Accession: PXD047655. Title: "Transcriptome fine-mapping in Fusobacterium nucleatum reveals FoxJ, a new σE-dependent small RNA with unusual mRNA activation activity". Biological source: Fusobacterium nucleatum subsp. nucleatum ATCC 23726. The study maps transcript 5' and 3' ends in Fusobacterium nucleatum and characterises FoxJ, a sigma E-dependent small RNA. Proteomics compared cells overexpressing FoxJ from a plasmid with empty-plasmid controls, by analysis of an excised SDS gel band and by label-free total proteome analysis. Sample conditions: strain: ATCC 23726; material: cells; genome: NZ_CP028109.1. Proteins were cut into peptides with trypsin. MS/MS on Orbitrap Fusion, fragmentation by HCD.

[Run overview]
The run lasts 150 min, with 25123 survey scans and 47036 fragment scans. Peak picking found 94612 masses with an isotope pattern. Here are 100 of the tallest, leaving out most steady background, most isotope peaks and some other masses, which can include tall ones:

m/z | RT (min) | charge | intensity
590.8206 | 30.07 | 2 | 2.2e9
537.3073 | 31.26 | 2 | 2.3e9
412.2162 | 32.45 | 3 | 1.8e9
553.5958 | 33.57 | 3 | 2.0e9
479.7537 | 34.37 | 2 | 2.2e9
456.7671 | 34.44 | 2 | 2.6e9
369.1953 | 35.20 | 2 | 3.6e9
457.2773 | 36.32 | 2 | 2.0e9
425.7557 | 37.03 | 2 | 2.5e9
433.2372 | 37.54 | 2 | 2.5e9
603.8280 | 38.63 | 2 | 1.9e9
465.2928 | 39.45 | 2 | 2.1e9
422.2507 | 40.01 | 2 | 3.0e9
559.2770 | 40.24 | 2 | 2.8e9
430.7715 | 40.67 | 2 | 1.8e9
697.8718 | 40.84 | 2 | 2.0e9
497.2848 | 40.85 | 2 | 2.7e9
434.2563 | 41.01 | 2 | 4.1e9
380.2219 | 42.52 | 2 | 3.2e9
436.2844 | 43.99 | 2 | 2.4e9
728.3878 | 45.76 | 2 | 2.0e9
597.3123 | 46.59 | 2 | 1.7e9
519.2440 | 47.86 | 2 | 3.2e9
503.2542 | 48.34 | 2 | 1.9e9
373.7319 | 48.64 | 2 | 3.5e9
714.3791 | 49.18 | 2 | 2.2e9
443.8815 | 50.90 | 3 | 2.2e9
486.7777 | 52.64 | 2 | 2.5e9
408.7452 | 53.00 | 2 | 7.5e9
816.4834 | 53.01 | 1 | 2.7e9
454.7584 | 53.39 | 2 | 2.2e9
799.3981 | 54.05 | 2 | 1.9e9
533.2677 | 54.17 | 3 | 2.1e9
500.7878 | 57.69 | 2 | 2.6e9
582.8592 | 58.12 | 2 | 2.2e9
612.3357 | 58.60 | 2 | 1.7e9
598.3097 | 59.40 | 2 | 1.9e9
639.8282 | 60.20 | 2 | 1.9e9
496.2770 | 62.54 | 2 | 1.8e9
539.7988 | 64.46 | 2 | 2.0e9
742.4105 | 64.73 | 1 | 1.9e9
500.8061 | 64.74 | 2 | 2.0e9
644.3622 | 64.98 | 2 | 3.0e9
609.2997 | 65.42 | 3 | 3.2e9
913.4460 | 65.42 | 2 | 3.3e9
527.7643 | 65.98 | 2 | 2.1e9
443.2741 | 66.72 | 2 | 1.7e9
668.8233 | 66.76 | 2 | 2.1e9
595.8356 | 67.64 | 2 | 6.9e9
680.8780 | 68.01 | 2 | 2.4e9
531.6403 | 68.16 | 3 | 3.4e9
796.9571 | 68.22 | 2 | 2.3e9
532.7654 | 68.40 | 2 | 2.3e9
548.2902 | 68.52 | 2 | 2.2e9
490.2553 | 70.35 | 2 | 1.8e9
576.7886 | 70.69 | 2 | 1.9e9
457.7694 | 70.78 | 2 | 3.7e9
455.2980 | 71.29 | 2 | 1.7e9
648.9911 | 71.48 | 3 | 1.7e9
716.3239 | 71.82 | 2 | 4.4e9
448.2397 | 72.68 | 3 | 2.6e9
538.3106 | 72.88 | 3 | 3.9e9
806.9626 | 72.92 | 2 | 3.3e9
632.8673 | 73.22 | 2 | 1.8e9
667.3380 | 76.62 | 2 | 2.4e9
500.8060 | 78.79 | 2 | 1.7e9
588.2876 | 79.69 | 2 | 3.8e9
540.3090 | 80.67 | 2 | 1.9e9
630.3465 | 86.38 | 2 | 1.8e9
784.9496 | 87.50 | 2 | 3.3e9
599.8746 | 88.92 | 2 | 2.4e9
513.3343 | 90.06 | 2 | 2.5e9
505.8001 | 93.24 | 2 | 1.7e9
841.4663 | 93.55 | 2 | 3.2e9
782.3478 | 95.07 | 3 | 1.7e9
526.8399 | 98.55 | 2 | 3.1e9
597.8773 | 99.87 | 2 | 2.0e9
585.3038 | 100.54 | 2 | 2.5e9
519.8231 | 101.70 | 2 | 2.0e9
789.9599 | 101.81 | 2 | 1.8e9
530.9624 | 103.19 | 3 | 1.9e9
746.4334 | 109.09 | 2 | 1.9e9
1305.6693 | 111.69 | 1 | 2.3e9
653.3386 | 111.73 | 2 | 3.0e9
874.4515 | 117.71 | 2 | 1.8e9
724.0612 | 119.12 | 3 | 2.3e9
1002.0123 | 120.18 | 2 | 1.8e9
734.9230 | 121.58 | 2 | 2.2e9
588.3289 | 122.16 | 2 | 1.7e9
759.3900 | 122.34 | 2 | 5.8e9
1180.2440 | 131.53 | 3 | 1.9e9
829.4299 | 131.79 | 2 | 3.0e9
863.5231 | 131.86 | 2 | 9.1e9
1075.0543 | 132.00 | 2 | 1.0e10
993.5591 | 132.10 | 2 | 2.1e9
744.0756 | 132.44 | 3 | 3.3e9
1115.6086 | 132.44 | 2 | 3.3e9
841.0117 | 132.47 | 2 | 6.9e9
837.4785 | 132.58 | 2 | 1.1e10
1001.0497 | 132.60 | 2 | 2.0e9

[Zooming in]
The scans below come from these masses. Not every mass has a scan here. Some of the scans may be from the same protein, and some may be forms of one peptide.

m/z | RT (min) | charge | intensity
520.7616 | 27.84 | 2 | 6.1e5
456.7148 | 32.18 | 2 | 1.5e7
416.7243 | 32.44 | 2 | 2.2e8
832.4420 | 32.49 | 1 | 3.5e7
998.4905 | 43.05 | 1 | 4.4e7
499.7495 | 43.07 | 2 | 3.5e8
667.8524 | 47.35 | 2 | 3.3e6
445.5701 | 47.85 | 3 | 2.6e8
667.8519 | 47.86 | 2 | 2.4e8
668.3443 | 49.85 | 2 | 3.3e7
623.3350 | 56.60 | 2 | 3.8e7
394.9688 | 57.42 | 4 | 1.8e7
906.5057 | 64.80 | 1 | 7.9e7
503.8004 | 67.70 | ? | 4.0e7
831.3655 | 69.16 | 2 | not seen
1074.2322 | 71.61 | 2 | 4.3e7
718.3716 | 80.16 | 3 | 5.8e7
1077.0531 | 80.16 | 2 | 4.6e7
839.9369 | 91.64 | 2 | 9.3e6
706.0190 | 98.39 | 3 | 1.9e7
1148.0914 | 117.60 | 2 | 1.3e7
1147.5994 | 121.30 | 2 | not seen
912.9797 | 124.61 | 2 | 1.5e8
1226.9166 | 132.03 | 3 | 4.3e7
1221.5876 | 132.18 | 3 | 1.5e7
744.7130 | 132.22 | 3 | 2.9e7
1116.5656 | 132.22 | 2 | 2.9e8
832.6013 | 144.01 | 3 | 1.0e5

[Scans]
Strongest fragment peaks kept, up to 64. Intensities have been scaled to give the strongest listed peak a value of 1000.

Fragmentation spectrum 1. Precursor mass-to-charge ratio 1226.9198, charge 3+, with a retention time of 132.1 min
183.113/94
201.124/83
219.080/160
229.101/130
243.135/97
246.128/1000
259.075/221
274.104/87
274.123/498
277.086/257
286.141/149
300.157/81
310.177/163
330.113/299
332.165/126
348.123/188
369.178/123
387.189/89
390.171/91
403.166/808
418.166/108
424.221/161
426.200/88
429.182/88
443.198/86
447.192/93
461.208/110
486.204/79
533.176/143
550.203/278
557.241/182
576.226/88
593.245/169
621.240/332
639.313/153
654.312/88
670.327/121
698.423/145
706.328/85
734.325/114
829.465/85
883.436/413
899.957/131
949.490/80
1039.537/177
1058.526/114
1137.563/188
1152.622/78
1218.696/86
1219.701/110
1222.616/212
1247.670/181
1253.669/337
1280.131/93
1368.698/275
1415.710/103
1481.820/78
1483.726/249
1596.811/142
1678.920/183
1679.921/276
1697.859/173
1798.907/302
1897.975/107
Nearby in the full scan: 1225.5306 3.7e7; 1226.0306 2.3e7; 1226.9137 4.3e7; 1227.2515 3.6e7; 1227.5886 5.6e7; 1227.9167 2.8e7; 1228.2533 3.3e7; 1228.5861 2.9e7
Leading candidate: C[+57.0215]LEM[+15.9949]ALDGTLDGLSASMVTTLDDTLRPFSQNYK
Probability correct: 99%
Protein: 2-hydroxyglutaryl-CoA dehydratase D-component (hgdB, D5RC19)
Assignments: 246.128 is a2, 403.166 is b3, 274.123 is b2, 883.436 is y7, 1253.669 is y10, 621.240 is b5, 1798.907 is y15, 330.113 is internal EM[+15.9949]A-H2O, 550.203 is b4, 1368.698 is y11, 277.086 is internal EM[+15.9949], 1483.726 is y12, 259.075 is internal EM[+15.9949]-H2O, 1222.616 is y22++, 1137.563 is y20++, 348.123 is internal EM[+15.9949]A, 557.241 is b5-CH4SO, 1039.537 is y8, 1697.859 is y14, 593.245 is a5, 310.177 is y2, 424.221 is y3, 219.080 is internal M[+15.9949]A, 639.313 is y5, 286.141 is internal LDG, 1596.811 is y13, 899.957 is y15++, 332.165 is internal M[+15.9949]AL, 670.327 is b6-CH4SO, 734.325 is b6, 1058.526 is y18++, 461.208 is internal LEM[+15.9949]A, 1897.975 is y16, 1415.710 is y26++, 243.135 is internal LE, 183.113 is internal LS-H2O, 447.192 is internal M[+15.9949]ALD, 1280.131 is y23++, 390.171 is internal LEM[+15.9949], 387.189 is internal LDGT, 274.104 is internal DGT, 706.328 is a6, 201.124 is internal LS, 300.157 is internal ALD, 949.490 is y16++, 486.204 is b4-CH4SO, 1152.622 is y9

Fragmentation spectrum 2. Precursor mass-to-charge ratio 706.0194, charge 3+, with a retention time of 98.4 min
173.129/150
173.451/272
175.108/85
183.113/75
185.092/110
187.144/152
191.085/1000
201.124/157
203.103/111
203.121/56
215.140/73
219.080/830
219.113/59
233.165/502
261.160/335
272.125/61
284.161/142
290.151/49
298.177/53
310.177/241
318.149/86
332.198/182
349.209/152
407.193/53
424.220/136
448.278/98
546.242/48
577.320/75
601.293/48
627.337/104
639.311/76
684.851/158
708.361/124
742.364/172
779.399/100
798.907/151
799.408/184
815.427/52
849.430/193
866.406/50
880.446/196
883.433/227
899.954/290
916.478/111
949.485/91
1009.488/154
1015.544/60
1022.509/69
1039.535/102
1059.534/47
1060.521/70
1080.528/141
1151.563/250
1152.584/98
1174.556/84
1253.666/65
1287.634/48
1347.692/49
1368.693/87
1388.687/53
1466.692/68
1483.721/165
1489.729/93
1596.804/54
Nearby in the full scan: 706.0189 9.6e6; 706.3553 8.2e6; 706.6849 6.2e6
Compared with scan 1, this peptide measures about 1562.70 Da lighter. The peaks in common include scan 1's y7, y8, y10, y11, y12, y13, y15++ and y16++.
Leading candidate: SMVTTLDDTLRPFSQNYK
Probability correct: 99%
Protein: 2-hydroxyglutaryl-CoA dehydratase D-component (hgdB, D5RC19)
Assignments: 191.085 is a2, 219.080 is b2, 899.954 is y15++, 310.177 is y2, 883.433 is y7, 849.430 is y14++, 799.408 is y13++ isotope, 742.364 is y12++, 1483.721 is y12, 684.851 is y11++, 201.124 is internal VT, 187.144 is internal TL-CO, 798.907 is y13++, 173.129 is internal VT-CO, 424.220 is y3, 203.103 is internal TT, 185.092 is internal TT-H2O, 627.337 is y10++, 1039.535 is y8, 949.485 is y16++, 1368.693 is y11, 318.149 is b3, 175.108 is internal TT-CO, 639.311 is y5, 183.113 is internal VT-H2O, 215.140 is internal TL, 1022.509 is y8-NH3, 1466.692 is y12-NH3, 1253.666 is y10, 1596.804 is y13, 407.193 is y3-NH3, 866.406 is y7-NH3, 290.151 is a3

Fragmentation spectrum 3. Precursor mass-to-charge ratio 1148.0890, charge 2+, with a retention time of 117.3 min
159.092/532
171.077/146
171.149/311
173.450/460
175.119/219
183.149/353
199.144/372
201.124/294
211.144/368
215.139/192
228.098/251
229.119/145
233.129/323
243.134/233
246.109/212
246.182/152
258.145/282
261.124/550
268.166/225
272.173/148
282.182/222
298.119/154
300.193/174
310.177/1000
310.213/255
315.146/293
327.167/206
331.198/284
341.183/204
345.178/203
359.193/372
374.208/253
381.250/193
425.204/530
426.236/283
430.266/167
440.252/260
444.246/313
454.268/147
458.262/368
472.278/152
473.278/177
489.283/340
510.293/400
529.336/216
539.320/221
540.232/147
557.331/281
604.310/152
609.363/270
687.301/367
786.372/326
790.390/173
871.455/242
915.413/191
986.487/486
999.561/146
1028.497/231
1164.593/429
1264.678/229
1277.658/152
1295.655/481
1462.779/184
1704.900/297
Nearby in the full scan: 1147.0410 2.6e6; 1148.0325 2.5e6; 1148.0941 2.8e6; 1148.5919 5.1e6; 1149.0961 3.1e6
Leading candidate: VVTSGIITDNPGLLEVFDN[+0.9840]YK
Probability correct: 99%
Protein: 2-hydroxyglutaryl-CoA dehydratase D-component (hgdB, D5RC19)
Assignments: 310.177 is y2, 425.204 is y3, 1295.655 is y11, 510.293 is internal PGLLE, 199.144 is b2, 359.193 is internal TSGI, 687.301 is y5, 786.372 is y6, 444.246 is b5, 171.149 is a2, 426.236 is b5-H2O, 258.145 is internal SGI, 557.331 is b6, 609.363 is internal PGLLEV, 228.098 is internal TSG-H2O, 1028.497 is y8, 268.166 is internal PGL, 282.182 is b3-H2O, 539.320 is b6-H2O, 529.336 is a6, 246.109 is internal TSG, 345.178 is internal VTSG, 381.250 is internal PGLL, 915.413 is y7, 300.193 is b3, 540.232 is y4

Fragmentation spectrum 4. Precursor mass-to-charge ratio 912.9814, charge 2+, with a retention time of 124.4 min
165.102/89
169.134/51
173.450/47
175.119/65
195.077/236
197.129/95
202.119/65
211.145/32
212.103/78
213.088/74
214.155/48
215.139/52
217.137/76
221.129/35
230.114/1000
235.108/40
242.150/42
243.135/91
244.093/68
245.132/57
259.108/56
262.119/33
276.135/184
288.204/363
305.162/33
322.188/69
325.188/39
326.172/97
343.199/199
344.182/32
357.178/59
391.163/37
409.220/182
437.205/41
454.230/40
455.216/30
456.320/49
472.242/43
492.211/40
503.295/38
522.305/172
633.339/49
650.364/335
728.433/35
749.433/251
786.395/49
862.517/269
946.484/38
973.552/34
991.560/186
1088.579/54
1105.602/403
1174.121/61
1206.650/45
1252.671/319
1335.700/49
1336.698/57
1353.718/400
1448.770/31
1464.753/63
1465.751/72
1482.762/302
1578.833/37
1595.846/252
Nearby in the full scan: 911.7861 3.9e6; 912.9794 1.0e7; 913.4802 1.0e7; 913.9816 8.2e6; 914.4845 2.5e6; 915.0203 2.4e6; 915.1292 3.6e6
Leading candidate: TQLETFNELVQLSRF
Probability correct: 99%
Protein: 2-hydroxyglutaryl-CoA dehydratase D-component (hgdB, D5RC19)
Assignments: 230.114 is b2, 1105.602 is y9, 1353.718 is y11, 650.364 is y5, 1252.671 is y10, 1482.762 is y12, 862.517 is y7, 1595.846 is y13, 749.433 is y6, 343.199 is b3, 991.560 is y8, 409.220 is y3, 522.305 is y4, 326.172 is b3-NH3, 243.135 is internal LE, 212.103 is b2-H2O, 213.088 is b2-NH3, 1465.751 is y12-H2O isotope, 322.188 is y2, 244.093 is internal NE, 202.119 is a2, 1464.753 is y12-H2O, 357.178 is internal NEL, 1336.698 is y11-NH3, 1088.579 is y9-NH3, 215.139 is internal LE-CO, 1335.700 is y11-H2O, 633.339 is y5-NH3, 214.155 is internal QL-CO, 472.242 is b4, 242.150 is internal QL, 454.230 is b4-H2O, 492.211 is internal ETFN, 325.188 is b3-H2O, 1578.833 is y13-NH3, 391.163 is internal FNE, 973.552 is y8-H2O, 305.162 is y2-NH3, 262.119 is internal FN, 344.182 is internal LET, 455.216 is b4-NH3

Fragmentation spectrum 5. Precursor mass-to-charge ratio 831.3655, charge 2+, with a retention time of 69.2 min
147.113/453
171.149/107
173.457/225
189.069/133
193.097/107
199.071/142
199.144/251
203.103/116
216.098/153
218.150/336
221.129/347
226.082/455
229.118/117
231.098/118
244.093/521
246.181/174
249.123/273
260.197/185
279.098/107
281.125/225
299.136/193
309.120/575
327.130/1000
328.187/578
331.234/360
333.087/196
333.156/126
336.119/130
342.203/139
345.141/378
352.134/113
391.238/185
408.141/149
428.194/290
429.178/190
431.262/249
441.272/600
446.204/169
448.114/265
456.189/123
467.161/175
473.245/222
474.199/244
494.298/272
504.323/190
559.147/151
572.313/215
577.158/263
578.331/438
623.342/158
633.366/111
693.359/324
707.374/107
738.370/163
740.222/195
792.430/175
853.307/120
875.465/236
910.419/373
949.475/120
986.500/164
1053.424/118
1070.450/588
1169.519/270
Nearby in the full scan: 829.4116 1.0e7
Leading candidate: MGYDQQM[+15.9949]VDFGQVK
Probability correct: 90%
Protein: 2-hydroxyglutaryl-CoA dehydratase D-component (hgdB, D5RC19)
Assignments: 147.113 is y1, 578.331 is y5, 693.359 is y6, 431.262 is y4, 875.465 is y8-CH4SO, 467.161 is b4, 792.430 is y7, 246.181 is y2, 189.069 is b2, 352.134 is b3
Apparently also in the isolation window: ENTFVC[+57.0215]GDDEYLAK (2+, m/z 830.86): 218.150 is y2, 244.093 is b2, 331.234 is y3, 345.141 is b3, 494.298 is y4, 623.342 is y5, 738.370 is y6, 910.419 is y8, 1070.450 is y9, 1169.519 is y10

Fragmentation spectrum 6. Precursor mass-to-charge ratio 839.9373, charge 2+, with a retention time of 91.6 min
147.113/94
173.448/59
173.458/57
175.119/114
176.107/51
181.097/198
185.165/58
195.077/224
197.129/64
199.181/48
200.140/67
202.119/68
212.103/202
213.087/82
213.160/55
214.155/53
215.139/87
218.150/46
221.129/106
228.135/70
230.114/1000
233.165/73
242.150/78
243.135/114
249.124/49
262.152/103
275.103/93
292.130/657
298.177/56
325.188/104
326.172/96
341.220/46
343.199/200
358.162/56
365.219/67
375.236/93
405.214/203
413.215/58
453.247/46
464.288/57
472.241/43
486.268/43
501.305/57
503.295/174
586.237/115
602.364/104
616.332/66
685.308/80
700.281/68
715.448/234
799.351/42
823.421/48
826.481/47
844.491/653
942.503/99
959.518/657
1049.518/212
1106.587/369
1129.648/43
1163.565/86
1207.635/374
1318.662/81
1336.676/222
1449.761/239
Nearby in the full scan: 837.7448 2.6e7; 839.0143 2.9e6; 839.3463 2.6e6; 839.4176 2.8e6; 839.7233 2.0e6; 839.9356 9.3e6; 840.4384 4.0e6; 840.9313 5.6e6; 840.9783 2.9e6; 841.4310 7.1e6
Compared with scan 4, the neutral mass is about 146.09 Da lighter. Recurring here: scan 4's b2, b3 and b4. Moved by the same mass: that scan's y9 to 959.518 (y8 here), y10 to 1106.587 (y9 here), y11 to 1207.635 (y10 here), y12 to 1336.676 (y11 here), y13 to 1449.761 (y12 here).
Leading candidate: TQLETFN[+0.9840]ELVQLSR
Probability correct: 99%
Protein: 2-hydroxyglutaryl-CoA dehydratase D-component (hgdB, D5RC19)
Assignments: 230.114 is b2, 959.518 is y8, 844.491 is y7, 1207.635 is y10, 1106.587 is y9, 1449.761 is y12, 715.448 is y6, 1336.676 is y11, 212.103 is b2-H2O, 343.199 is b3, 503.295 is y4, 175.119 is y1, 243.135 is internal LE, 221.129 is internal TF-CO, 602.364 is y5, 325.188 is b3-H2O, 262.152 is y2, 326.172 is b3-NH3, 375.236 is y3, 215.139 is internal LE-CO, 213.087 is b2-NH3, 1318.662 is y11-H2O, 242.150 is internal QL, 228.135 is internal VQ, 202.119 is a2, 200.140 is internal VQ-CO, 185.165 is internal LV-CO, 358.162 is internal N[+0.9840]EL, 213.160 is internal LV, 214.155 is internal QL-CO, 249.124 is internal TF, 826.481 is y7-H2O, 341.220 is internal LVQ, 472.241 is b4, 486.268 is y4-NH3

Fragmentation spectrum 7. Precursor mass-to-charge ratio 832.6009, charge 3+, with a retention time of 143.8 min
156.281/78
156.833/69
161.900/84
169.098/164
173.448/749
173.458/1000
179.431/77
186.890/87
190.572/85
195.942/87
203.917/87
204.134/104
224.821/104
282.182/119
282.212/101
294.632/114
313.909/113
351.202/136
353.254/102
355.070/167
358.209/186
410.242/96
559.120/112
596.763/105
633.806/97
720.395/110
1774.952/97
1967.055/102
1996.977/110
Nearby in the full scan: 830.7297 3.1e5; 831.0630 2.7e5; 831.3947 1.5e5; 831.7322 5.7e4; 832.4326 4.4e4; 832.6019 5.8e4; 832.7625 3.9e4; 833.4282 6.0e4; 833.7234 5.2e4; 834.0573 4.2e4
Leading candidate: unknown

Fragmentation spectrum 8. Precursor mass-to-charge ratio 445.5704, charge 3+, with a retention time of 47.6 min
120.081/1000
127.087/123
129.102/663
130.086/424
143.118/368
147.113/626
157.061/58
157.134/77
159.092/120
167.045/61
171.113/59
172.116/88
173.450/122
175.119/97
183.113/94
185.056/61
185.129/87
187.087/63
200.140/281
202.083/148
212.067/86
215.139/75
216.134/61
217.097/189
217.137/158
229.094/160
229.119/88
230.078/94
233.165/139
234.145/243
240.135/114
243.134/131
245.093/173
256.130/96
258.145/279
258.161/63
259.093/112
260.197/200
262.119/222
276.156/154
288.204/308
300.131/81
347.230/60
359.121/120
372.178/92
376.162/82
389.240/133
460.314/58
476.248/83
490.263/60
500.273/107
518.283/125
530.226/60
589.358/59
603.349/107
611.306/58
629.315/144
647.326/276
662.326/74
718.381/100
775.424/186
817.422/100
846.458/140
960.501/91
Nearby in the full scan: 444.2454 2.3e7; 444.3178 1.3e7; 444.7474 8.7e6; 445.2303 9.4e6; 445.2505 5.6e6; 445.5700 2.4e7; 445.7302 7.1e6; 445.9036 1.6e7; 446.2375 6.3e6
Leading candidate: IFNNAKEELEK
Probability correct: 99%
Protein: 2-hydroxyglutaryl-CoA dehydratase D-component (hgdB, D5RC19)
Assignments: 120.081 is imm. F, 129.102 is y1-H2O, 147.113 is y1, 130.086 is y1-NH3, 258.145 is y2-H2O, 647.326 is y5, 775.424 is y6, 276.156 is y2, 629.315 is y5-H2O, 846.458 is y7, 233.165 is a2, 389.240 is y3, 518.283 is y4, 500.273 is y4-H2O, 817.422 is b7, 372.178 is internal EEL, 960.501 is y8, 376.162 is internal FNN, 300.131 is internal NNA, 611.306 is y10++

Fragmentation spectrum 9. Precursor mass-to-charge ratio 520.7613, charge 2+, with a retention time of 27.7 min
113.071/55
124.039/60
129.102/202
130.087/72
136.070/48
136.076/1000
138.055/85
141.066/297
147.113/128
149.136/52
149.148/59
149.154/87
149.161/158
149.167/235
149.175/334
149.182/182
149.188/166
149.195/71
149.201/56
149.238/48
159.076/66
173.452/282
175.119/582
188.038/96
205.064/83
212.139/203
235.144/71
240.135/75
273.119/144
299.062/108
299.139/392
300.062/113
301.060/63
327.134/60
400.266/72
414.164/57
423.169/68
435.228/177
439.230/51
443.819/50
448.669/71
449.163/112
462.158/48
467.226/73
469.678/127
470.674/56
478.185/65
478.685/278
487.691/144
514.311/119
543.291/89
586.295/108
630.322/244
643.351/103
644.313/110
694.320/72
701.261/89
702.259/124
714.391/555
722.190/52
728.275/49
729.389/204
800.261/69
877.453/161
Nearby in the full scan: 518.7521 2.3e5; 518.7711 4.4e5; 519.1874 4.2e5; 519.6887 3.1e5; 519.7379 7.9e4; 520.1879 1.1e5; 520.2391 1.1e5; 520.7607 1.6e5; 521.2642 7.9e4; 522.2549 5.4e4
Leading candidate: YYAENPRK
Probability correct: 99%
Protein: 2-hydroxyglutaryl-CoA dehydratase D-component (hgdB, D5RC19)
Assignments: 136.076 is imm. Y, 714.391 is y6, 299.139 is a2, 129.102 is y1-H2O, 877.453 is y7, 147.113 is y1, 514.311 is y4, 643.351 is y5, 400.266 is y3, 130.087 is y1-NH3, 327.134 is b2, 439.230 is y7++

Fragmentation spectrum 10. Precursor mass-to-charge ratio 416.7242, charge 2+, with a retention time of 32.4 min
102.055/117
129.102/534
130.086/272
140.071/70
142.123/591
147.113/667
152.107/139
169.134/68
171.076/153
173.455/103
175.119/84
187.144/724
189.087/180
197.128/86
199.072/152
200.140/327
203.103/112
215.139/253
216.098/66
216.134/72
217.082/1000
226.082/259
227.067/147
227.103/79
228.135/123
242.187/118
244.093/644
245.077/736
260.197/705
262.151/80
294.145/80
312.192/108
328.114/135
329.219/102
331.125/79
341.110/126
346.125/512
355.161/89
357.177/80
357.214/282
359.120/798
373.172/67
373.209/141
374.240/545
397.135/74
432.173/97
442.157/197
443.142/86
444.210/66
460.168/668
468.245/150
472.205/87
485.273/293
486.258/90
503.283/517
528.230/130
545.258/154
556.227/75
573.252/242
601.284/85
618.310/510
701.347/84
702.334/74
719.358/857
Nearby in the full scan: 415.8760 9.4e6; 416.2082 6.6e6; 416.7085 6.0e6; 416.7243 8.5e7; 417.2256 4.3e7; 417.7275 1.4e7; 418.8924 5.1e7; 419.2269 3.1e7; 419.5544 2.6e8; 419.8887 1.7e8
Leading candidate: ITDENLK
Probability correct: 99%
Protein: 2-hydroxyglutaryl-CoA dehydratase D-component (hgdB, D5RC19)
Assignments: 719.358 is y6, 359.120 is internal DEN, 187.144 is a2, 260.197 is y2, 460.168 is internal TDEN, 147.113 is y1, 374.240 is y3, 129.102 is y1-H2O, 503.283 is y4, 346.125 is internal TDE, 618.310 is y5, 485.273 is y4-H2O, 357.214 is y3-NH3, 130.086 is y1-NH3, 215.139 is b2, 573.252 is b5, 545.258 is a5, 328.114 is internal TDE-H2O, 341.110 is internal DEN-H2O, 242.187 is y2-H2O, 102.055 is imm. E, 486.258 is y4-NH3, 472.205 is internal DENL, 197.128 is b2-H2O, 601.284 is y5-NH3, 701.347 is y6-H2O, 357.177 is internal ENL, 556.227 is b5-NH3, 702.334 is y6-NH3

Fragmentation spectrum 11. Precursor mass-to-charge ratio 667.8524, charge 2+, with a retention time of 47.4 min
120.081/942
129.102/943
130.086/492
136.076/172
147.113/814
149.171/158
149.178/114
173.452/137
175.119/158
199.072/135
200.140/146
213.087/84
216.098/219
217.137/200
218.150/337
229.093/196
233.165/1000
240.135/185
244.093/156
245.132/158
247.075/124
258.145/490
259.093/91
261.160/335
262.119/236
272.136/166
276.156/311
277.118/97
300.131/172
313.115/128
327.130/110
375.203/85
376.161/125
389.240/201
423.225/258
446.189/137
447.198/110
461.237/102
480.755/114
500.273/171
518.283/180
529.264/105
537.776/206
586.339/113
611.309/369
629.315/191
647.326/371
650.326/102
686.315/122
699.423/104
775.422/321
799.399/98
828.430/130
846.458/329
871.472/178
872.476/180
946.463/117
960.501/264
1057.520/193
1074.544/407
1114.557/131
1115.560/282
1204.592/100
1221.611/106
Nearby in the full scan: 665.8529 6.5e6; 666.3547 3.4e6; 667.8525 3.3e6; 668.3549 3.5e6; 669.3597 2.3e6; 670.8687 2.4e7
Same neutral mass as scan 8, at another charge and at about the same time. The peaks in common include that scan's y2, y3, y4, y5, y6, y7, y8 and y10++.
Leading candidate: IFNNAKEELEK
Probability correct: 99%
Protein: 2-hydroxyglutaryl-CoA dehydratase D-component (hgdB, D5RC19)
Assignments: 233.165 is a2, 129.102 is y1-H2O, 120.081 is imm. F, 147.113 is y1, 130.086 is y1-NH3, 258.145 is y2-H2O, 1074.544 is y9, 647.326 is y5, 611.309 is y10++, 261.160 is b2, 846.458 is y7, 775.422 is y6, 276.156 is y2, 960.501 is y8, 262.119 is internal FN, 537.776 is y9++, 389.240 is y3, 229.093 is internal NN, 1057.520 is y9-NH3, 629.315 is y5-H2O, 518.283 is y4, 300.131 is internal NNA, 500.273 is y4-H2O, 200.140 is internal AK, 376.161 is internal FNN, 946.463 is b8, 480.755 is y8++, 447.198 is internal FNNA, 1221.611 is y10, 529.264 is y9-NH3++, 1204.592 is y10-NH3, 259.093 is internal EE, 375.203 is b3

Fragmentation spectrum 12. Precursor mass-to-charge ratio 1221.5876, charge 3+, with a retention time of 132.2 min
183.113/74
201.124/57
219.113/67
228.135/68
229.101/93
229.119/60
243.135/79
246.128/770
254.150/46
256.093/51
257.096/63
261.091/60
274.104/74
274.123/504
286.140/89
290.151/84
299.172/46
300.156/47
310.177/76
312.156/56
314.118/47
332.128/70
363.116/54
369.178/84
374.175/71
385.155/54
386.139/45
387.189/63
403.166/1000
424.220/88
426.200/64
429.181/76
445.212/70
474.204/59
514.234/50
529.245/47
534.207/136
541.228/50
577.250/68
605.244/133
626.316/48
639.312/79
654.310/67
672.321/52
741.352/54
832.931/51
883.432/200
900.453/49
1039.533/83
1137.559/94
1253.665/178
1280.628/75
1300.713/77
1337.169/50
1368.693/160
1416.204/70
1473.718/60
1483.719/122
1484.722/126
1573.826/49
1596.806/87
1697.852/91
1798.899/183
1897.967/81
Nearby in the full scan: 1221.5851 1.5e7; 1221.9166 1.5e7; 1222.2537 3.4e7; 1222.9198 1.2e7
Relative to scan 1, this peptide measures about 16.00 Da lighter. The peaks in common include that scan's y10, y11, y12, y13, y14, y15, y16 and y20++. Shifted by that mass: that scan's b4 to 534.207, b5 to 605.244.
Leading candidate: C[+57.0215]LEMALDGTLDGLSASMVTTLDDTLRPFSQNYK
Probability correct: 99%
Protein: 2-hydroxyglutaryl-CoA dehydratase D-component (hgdB, D5RC19)
Assignments: 403.166 is b3, 246.128 is a2, 274.123 is b2, 883.432 is y7, 1798.899 is y15, 1253.665 is y10, 1368.693 is y11, 534.207 is b4, 605.244 is b5, 1484.722 is y12 isotope, 1483.719 is y12, 1137.559 is y20++, 1697.852 is y14, 286.140 is internal LDG, 424.220 is y3, 1596.806 is y13, 1039.533 is y8, 1897.967 is y16, 243.135 is internal LE, 639.312 is y5, 310.177 is y2, 274.104 is internal DGT, 183.113 is internal LS-H2O, 374.175 is internal LEM, 332.128 is internal EMA, 445.212 is internal LEMA, 577.250 is a5, 387.189 is internal LDGT, 229.119 is internal LD, 261.091 is internal EM, 201.124 is internal LS, 385.155 is b3-H2O, 256.093 is internal DGT-H2O, 314.118 is internal EMA-H2O, 300.156 is internal ALD

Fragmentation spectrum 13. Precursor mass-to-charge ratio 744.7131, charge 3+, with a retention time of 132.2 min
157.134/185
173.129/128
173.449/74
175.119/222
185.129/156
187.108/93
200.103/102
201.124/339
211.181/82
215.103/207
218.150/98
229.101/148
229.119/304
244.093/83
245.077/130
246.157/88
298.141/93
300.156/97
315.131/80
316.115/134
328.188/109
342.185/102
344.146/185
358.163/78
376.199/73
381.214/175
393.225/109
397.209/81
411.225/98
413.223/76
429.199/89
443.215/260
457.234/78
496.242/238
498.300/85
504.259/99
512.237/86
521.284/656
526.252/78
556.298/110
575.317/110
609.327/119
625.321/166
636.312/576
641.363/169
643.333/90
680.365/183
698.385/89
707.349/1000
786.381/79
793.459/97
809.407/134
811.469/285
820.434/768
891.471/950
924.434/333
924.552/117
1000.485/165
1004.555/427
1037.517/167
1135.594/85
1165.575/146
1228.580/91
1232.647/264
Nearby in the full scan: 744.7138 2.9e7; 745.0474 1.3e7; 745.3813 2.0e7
Leading candidate: VDIDLSIEDPMLALADQFAR
Probability correct: 99%
Protein: 2-hydroxyglutaryl-CoA dehydratase D-component (hgdB, D5RC19)
Assignments: 707.349 is y6, 891.471 is y8, 820.434 is y7, 521.284 is y4, 636.312 is y5, 1004.555 is y9, 201.124 is internal LS, 229.119 is internal DI, 1232.647 is y11, 443.215 is b4, 175.119 is y1, 215.103 is b2, 344.146 is internal DID, 157.134 is internal LA-CO, 625.321 is b6-H2O, 1000.485 is b9, 185.129 is internal LA, 229.101 is internal PM, 245.077 is internal ED, 173.129 is internal LS-CO, 556.298 is b5, 393.225 is y3, 328.188 is b3, 342.185 is internal PML, 504.259 is y4-NH3, 300.156 is internal LAD, 187.108 is a2, 1228.580 is b11, 643.333 is b6, 246.157 is y2, 1135.594 is y10, 244.093 is internal DQ, 315.131 is internal ADQ, 358.163 is internal IED, 457.234 is internal DIDL, 413.223 is internal PMLA, 376.199 is y3-NH3
Apparently also in the isolation window: IGIASQALGIAAGALDEAINYAK (3+, m/z 744.08): 218.150 is y2, 381.214 is y3, 641.363 is b7, 811.469 is b9, 924.552 is b10

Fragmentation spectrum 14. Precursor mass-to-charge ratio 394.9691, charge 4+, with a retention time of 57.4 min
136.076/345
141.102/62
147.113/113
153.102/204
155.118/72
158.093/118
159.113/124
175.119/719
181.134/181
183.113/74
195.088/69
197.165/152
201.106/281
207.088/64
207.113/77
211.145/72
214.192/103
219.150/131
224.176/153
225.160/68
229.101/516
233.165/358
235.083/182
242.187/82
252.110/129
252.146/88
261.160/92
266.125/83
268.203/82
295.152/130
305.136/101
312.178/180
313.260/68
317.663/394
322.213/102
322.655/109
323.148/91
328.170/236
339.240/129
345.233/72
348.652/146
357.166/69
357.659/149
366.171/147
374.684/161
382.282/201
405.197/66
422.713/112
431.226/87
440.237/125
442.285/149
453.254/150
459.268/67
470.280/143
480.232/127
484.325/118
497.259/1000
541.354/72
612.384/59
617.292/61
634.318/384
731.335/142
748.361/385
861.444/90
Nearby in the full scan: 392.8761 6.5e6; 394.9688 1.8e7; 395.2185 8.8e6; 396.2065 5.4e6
Leading candidate: KIPMVFLNHGQHR
Probability correct: 99%
Protein: 2-hydroxyglutaryl-CoA dehydratase D-component (hgdB, D5RC19)
Assignments: 497.259 is y4, 175.119 is y1, 229.101 is internal PM, 317.663 is y5++, 748.361 is y6, 634.318 is y5, 233.165 is internal FL-CO, 201.106 is internal PM-CO, 328.170 is internal PMV, 312.178 is y2, 374.684 is y6++, 224.176 is b2-H2O, 453.254 is b4-NH3, 442.285 is a4, 366.171 is y6-NH3++, 470.280 is b4, 731.335 is y6-NH3, 295.152 is y2-NH3, 252.110 is internal NH, 339.240 is b3, 480.232 is y4-NH3, 440.237 is y3, 158.093 is y1-NH3, 422.713 is y7-NH3++, 214.192 is a2, 322.213 is b3-NH3, 261.160 is internal FL, 323.148 is internal HGQ, 861.444 is y7, 431.226 is y7++, 266.125 is internal QH, 242.187 is b2, 211.145 is internal IP, 195.088 is internal HG, 225.160 is b2-NH3, 617.292 is y5-NH3

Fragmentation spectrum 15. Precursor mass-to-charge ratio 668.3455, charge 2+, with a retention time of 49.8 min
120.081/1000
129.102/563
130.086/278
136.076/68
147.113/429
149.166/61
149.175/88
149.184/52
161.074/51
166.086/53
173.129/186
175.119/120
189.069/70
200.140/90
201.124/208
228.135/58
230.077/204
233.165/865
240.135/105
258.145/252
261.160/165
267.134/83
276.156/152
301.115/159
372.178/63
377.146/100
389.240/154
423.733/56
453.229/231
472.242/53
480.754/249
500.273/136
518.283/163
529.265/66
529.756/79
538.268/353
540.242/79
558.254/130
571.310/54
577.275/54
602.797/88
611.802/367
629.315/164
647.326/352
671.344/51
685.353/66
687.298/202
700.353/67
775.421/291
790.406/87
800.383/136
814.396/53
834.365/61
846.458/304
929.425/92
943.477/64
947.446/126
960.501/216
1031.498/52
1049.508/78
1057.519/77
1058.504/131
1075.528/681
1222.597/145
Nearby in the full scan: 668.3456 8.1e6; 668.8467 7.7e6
Against scan 11, the neutral mass is about 0.99 Da heavier. Recurring here: scan 11's y2, y3, y4, y5, y6, y7, y8 and y8++. Shifted by that mass, divided by the ion's charge: that scan's b8 to 947.446, y9 to 1075.528, y9++ to 538.268, y10 to 1222.597, y10++ to 611.802.
Leading candidate: IFN[+0.9840]NAKEELEK
Probability correct: 99%
Protein: 2-hydroxyglutaryl-CoA dehydratase D-component (hgdB, D5RC19)
Assignments: 120.081 is imm. F, 233.165 is a2, 1075.528 is y9, 129.102 is y1-H2O, 147.113 is y1, 611.802 is y10++, 538.268 is y9++, 647.326 is y5, 846.458 is y7, 775.421 is y6, 130.086 is y1-NH3, 258.145 is y2-H2O, 480.754 is y8++, 960.501 is y8, 230.077 is internal N[+0.9840]N, 261.160 is b2, 629.315 is y5-H2O, 518.283 is y4, 301.115 is internal N[+0.9840]NA, 389.240 is y3, 276.156 is y2, 1222.597 is y10, 500.273 is y4-H2O, 1058.504 is y9-NH3, 947.446 is b8, 377.146 is internal FN[+0.9840]N, 200.140 is internal AK, 602.797 is y10-H2O++, 529.756 is y9-NH3++, 1057.519 is y9-H2O, 529.265 is y9-H2O++, 943.477 is y8-NH3, 372.178 is internal EEL, 423.733 is y7++, 472.242 is y8-NH3++

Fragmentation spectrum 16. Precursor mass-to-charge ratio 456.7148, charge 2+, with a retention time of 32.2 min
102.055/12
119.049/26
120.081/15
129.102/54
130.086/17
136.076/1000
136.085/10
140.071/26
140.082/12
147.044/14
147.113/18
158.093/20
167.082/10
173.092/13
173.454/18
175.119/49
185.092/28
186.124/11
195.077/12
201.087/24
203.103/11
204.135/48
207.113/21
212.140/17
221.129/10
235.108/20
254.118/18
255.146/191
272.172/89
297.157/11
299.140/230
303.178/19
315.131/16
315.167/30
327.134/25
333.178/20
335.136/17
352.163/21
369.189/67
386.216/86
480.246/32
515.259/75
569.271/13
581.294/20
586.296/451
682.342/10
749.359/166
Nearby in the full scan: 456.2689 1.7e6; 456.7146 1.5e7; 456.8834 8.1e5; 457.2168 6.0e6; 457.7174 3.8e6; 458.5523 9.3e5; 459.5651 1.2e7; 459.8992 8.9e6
Relative to scan 9, this peptide measures about 128.09 Da lighter. Recurring here: scan 9's b2. Shifted by that mass: that scan's y3 to 272.172 (y2 here), y4 to 386.216 (y3 here), y5 to 515.259 (y4 here), y6 to 586.296 (y5 here), y7 to 749.359 (y6 here).
Leading candidate: YYAENPR
Probability correct: 99%
Protein: 2-hydroxyglutaryl-CoA dehydratase D-component (hgdB, D5RC19)
Assignments: 136.076 is imm. Y, 586.296 is y5, 299.140 is a2, 255.146 is y2-NH3, 749.359 is y6, 272.172 is y2, 386.216 is y3, 515.259 is y4, 369.189 is y3-NH3, 175.119 is y1, 327.134 is b2, 201.087 is internal AE, 207.113 is internal YA-CO, 158.093 is y1-NH3, 235.108 is internal YA, 315.131 is internal AEN, 173.092 is internal AE-CO, 569.271 is y5-NH3, 102.055 is imm. E
Apparently also in the isolation window: ETTTFEGK (2+, m/z 456.72): 147.113 is y1, 204.135 is y2, 333.178 is y3, 480.246 is y4, 581.294 is y5, 682.342 is y6

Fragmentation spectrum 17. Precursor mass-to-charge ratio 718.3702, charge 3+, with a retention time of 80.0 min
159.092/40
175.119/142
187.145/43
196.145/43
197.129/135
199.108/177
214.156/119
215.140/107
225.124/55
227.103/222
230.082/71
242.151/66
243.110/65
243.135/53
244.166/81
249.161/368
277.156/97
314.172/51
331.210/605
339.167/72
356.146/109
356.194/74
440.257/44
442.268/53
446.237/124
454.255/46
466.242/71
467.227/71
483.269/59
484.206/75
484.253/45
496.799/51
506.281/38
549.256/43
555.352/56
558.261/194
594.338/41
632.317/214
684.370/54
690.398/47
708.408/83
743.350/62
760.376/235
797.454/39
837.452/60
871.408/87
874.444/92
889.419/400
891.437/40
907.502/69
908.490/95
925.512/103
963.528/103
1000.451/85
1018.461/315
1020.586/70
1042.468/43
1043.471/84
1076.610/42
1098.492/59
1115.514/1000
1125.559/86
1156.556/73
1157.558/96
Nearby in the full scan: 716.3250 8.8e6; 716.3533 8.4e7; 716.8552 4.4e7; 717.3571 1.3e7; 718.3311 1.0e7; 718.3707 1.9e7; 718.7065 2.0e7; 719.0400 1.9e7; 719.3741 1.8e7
Leading candidate: QLNQKLEALPEEQWDGVR
Probability correct: 99%
Protein: 2-hydroxyglutaryl-CoA dehydratase D-component (hgdB, D5RC19)
Assignments: 1115.514 is y9, 331.210 is y3, 889.419 is y7, 1018.461 is y8, 760.376 is y6, 227.103 is internal PE, 632.317 is y5, 558.261 is y9++, 199.108 is internal PE-CO, 175.119 is y1, 446.237 is y4, 214.156 is a2, 356.146 is internal PEE, 215.140 is internal LE-CO, 925.512 is b8, 908.490 is b8-NH3, 871.408 is y7-H2O, 1000.451 is y8-H2O, 708.408 is b6-NH3, 484.206 is internal PEEQ, 356.194 is b3, 339.167 is b3-NH3, 467.227 is b4-NH3, 466.242 is b4-H2O, 1020.586 is b9-H2O, 907.502 is b8-H2O, 242.151 is b2, 243.110 is internal NQ, 743.350 is y6-NH3, 837.452 is b7-NH3, 1098.492 is y9-NH3, 225.124 is b2-NH3, 243.135 is internal LE, 442.268 is internal KLEA, 314.172 is internal LEA, 454.255 is b8-H2O++, 484.253 is b4, 549.256 is y9-H2O++, 594.338 is b5-H2O, 159.092 is imm. W

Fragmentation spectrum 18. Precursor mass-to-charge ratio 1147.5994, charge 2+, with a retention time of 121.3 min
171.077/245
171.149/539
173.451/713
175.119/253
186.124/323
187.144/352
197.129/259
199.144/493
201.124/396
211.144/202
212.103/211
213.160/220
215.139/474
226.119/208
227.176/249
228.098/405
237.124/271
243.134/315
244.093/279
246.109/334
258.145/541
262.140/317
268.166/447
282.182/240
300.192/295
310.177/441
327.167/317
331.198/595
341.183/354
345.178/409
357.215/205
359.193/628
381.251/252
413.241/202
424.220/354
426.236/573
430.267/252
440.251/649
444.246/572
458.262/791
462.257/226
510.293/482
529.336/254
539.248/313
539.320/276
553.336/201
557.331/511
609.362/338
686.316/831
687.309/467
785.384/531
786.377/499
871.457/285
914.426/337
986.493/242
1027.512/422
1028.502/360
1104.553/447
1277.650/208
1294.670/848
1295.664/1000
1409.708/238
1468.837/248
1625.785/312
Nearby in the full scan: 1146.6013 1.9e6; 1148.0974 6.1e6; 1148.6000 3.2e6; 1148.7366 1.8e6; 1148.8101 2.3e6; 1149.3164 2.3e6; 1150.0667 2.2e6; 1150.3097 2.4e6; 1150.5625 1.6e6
Against scan 3, this peptide measures about 0.98 Da lighter. Recurring here: scan 3's b2, b3, b5, b6 and y2. Moved by the same mass: that scan's y3 to 424.220, y4 to 539.248, y5 to 686.316, y6 to 785.384, y7 to 914.426.
Leading candidate: VVTSGIITDNPGLLEVFDNYK
Probability correct: 99%
Protein: 2-hydroxyglutaryl-CoA dehydratase D-component (hgdB, D5RC19)
Assignments: 1295.664 is y11 isotope, 1294.670 is y11, 686.316 is y5, 359.193 is internal TSGI, 426.236 is b5-H2O, 444.246 is b5, 258.145 is internal SGI, 171.149 is a2, 785.384 is y6, 557.331 is b6, 199.144 is b2, 510.293 is internal PGLLE, 268.166 is internal PGL, 310.177 is y2, 1027.512 is y8, 345.178 is internal VTSG, 228.098 is internal TSG-H2O, 424.220 is y3, 609.362 is internal PGLLEV, 914.426 is y7, 246.109 is internal TSG, 539.248 is y4, 300.192 is b3, 539.320 is b6-H2O, 529.336 is a6, 381.251 is internal PGLL, 282.182 is b3-H2O, 1277.650 is y11-NH3, 413.241 is internal GLLE

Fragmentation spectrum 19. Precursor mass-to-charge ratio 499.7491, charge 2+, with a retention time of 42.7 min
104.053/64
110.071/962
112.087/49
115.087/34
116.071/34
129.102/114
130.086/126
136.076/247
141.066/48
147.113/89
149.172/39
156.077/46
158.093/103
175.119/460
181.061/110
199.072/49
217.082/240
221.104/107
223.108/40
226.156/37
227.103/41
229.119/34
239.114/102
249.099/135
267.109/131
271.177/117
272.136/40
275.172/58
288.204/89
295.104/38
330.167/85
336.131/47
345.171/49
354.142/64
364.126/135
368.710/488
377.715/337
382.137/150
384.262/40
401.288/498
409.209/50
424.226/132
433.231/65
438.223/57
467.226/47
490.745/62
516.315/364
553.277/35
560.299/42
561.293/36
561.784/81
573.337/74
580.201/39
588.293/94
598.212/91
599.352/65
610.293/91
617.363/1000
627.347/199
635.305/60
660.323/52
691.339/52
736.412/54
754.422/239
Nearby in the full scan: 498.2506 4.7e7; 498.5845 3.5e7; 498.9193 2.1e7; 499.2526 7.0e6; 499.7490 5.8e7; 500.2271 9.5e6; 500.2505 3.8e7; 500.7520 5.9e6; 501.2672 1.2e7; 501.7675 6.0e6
Leading candidate: DEHTDLLR
Probability correct: 99%
Protein: 2-hydroxyglutaryl-CoA dehydratase D-component (hgdB, D5RC19)
Assignments: 617.363 is y5, 110.071 is imm. H, 401.288 is y3, 368.710 is y6-H2O++, 175.119 is y1, 516.315 is y4, 377.715 is y6++, 217.082 is a2, 754.422 is y6, 382.137 is b3, 364.126 is b3-H2O, 249.099 is internal EH-H2O, 267.109 is internal EH, 271.177 is y2-NH3, 221.104 is internal HT-H2O, 158.093 is y1-NH3, 239.114 is internal HT, 598.212 is b5, 288.204 is y2, 330.167 is internal TDL, 433.231 is y7-H2O++, 599.352 is y5-H2O, 354.142 is a3, 490.745 is prec-H2O++, 736.412 is y6-H2O, 112.087 is imm. R-NH3, 467.226 is internal HTDL, 384.262 is y3-NH3, 580.201 is b5-H2O, 229.119 is internal DL

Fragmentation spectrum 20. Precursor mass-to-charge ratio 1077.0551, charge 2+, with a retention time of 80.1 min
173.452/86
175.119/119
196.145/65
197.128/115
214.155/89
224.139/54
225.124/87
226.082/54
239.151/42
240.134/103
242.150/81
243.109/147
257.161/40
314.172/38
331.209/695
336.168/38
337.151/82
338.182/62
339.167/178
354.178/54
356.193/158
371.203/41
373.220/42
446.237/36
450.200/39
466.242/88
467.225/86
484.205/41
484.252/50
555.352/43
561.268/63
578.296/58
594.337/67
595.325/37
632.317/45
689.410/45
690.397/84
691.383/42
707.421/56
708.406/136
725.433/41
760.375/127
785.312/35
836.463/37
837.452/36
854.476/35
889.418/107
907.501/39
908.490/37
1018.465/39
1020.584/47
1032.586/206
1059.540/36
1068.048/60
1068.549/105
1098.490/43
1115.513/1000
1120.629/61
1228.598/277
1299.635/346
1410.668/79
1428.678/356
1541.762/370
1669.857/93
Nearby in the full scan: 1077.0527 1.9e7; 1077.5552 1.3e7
The same neutral mass as scan 17, in a different charge state and at about the same time. The peaks in common include that scan's y1, y3, y4, y5, y6, y7, y8 and y9.
Leading candidate: QLNQKLEALPEEQWDGVR
Probability correct: 99%
Protein: 2-hydroxyglutaryl-CoA dehydratase D-component (hgdB, D5RC19)
Assignments: 1115.513 is y9, 331.209 is y3, 1541.762 is y13, 1428.678 is y12, 1299.635 is y11, 1228.598 is y10, 339.167 is b3-NH3, 356.193 is b3, 243.109 is internal NQ, 708.406 is b6-NH3, 760.375 is y6, 175.119 is y1, 889.418 is y7, 1068.549 is prec-NH3++, 1669.857 is y14, 214.155 is a2, 466.242 is b4-H2O, 225.124 is b2-NH3, 467.225 is b4-NH3, 242.150 is b2, 1410.668 is y12-H2O, 594.337 is b5-H2O, 338.182 is b3-H2O, 1068.048 is prec-H2O++, 707.421 is b6-H2O, 224.139 is b2-H2O, 484.252 is b4, 1020.584 is b9-H2O, 632.317 is y5, 1098.490 is y9-NH3, 371.203 is internal NQK, 484.205 is internal PEEQ, 725.433 is b6, 257.161 is y2-NH3, 907.501 is b8-H2O, 1018.465 is y8, 314.172 is internal LEA, 908.490 is b8-NH3, 595.325 is b5-NH3, 836.463 is b7-H2O, 837.452 is b7-NH3, 446.237 is y4, 854.476 is b7, 785.312 is internal PEEQWD

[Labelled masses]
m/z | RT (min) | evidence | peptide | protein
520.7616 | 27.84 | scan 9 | YYAENPRK | hgdB
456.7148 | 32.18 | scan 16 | YYAENPR | hgdB
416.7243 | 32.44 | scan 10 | ITDENLK | hgdB
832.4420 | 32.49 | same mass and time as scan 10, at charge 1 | ITDENLK | hgdB
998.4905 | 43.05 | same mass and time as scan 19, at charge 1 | DEHTDLLR | hgdB
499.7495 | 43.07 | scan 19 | DEHTDLLR | hgdB
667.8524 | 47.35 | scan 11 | IFNNAKEELEK | hgdB
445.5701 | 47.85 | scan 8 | IFNNAKEELEK | hgdB
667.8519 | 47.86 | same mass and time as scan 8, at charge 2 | IFNNAKEELEK | hgdB
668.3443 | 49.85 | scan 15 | IFN[+0.9840]NAKEELEK | hgdB
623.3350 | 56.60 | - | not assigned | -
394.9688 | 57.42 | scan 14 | KIPMVFLNHGQHR | hgdB
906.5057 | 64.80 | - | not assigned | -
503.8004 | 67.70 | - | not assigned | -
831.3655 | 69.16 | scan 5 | MGYDQQM[+15.9949]VDFGQVK | hgdB
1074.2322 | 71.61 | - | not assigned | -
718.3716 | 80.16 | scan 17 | QLNQKLEALPEEQWDGVR | hgdB
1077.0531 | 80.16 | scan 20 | QLNQKLEALPEEQWDGVR | hgdB
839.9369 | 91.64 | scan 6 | TQLETFN[+0.9840]ELVQLSR | hgdB
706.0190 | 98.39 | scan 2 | SMVTTLDDTLRPFSQNYK | hgdB
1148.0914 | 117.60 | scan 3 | VVTSGIITDNPGLLEVFDN[+0.9840]YK | hgdB
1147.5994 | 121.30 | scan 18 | VVTSGIITDNPGLLEVFDNYK | hgdB
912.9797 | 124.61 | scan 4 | TQLETFNELVQLSRF | hgdB
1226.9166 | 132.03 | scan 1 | C[+57.0215]LEM[+15.9949]ALDGTLDGLSASMVTTLDDTLRPFSQNYK | hgdB
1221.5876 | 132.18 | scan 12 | C[+57.0215]LEMALDGTLDGLSASMVTTLDDTLRPFSQNYK | hgdB
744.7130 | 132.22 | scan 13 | VDIDLSIEDPMLALADQFAR | hgdB
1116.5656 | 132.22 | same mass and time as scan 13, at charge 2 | VDIDLSIEDPMLALADQFAR | hgdB
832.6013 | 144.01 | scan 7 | not assigned | -

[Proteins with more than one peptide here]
- Scans 1, 2, 3, 4, 5, 6, 8, 9, 10, 11, 12, 13, 14, 15, 16, 17, 18, 19 and 20: 14 peptides of 2-hydroxyglutaryl-CoA dehydratase D-component (hgdB, D5RC19). These scans cover residues 13-20, 80-112, 118-130, 142-152, 158-164, 209-255, 272-291 and 354-382 of its 382 residues.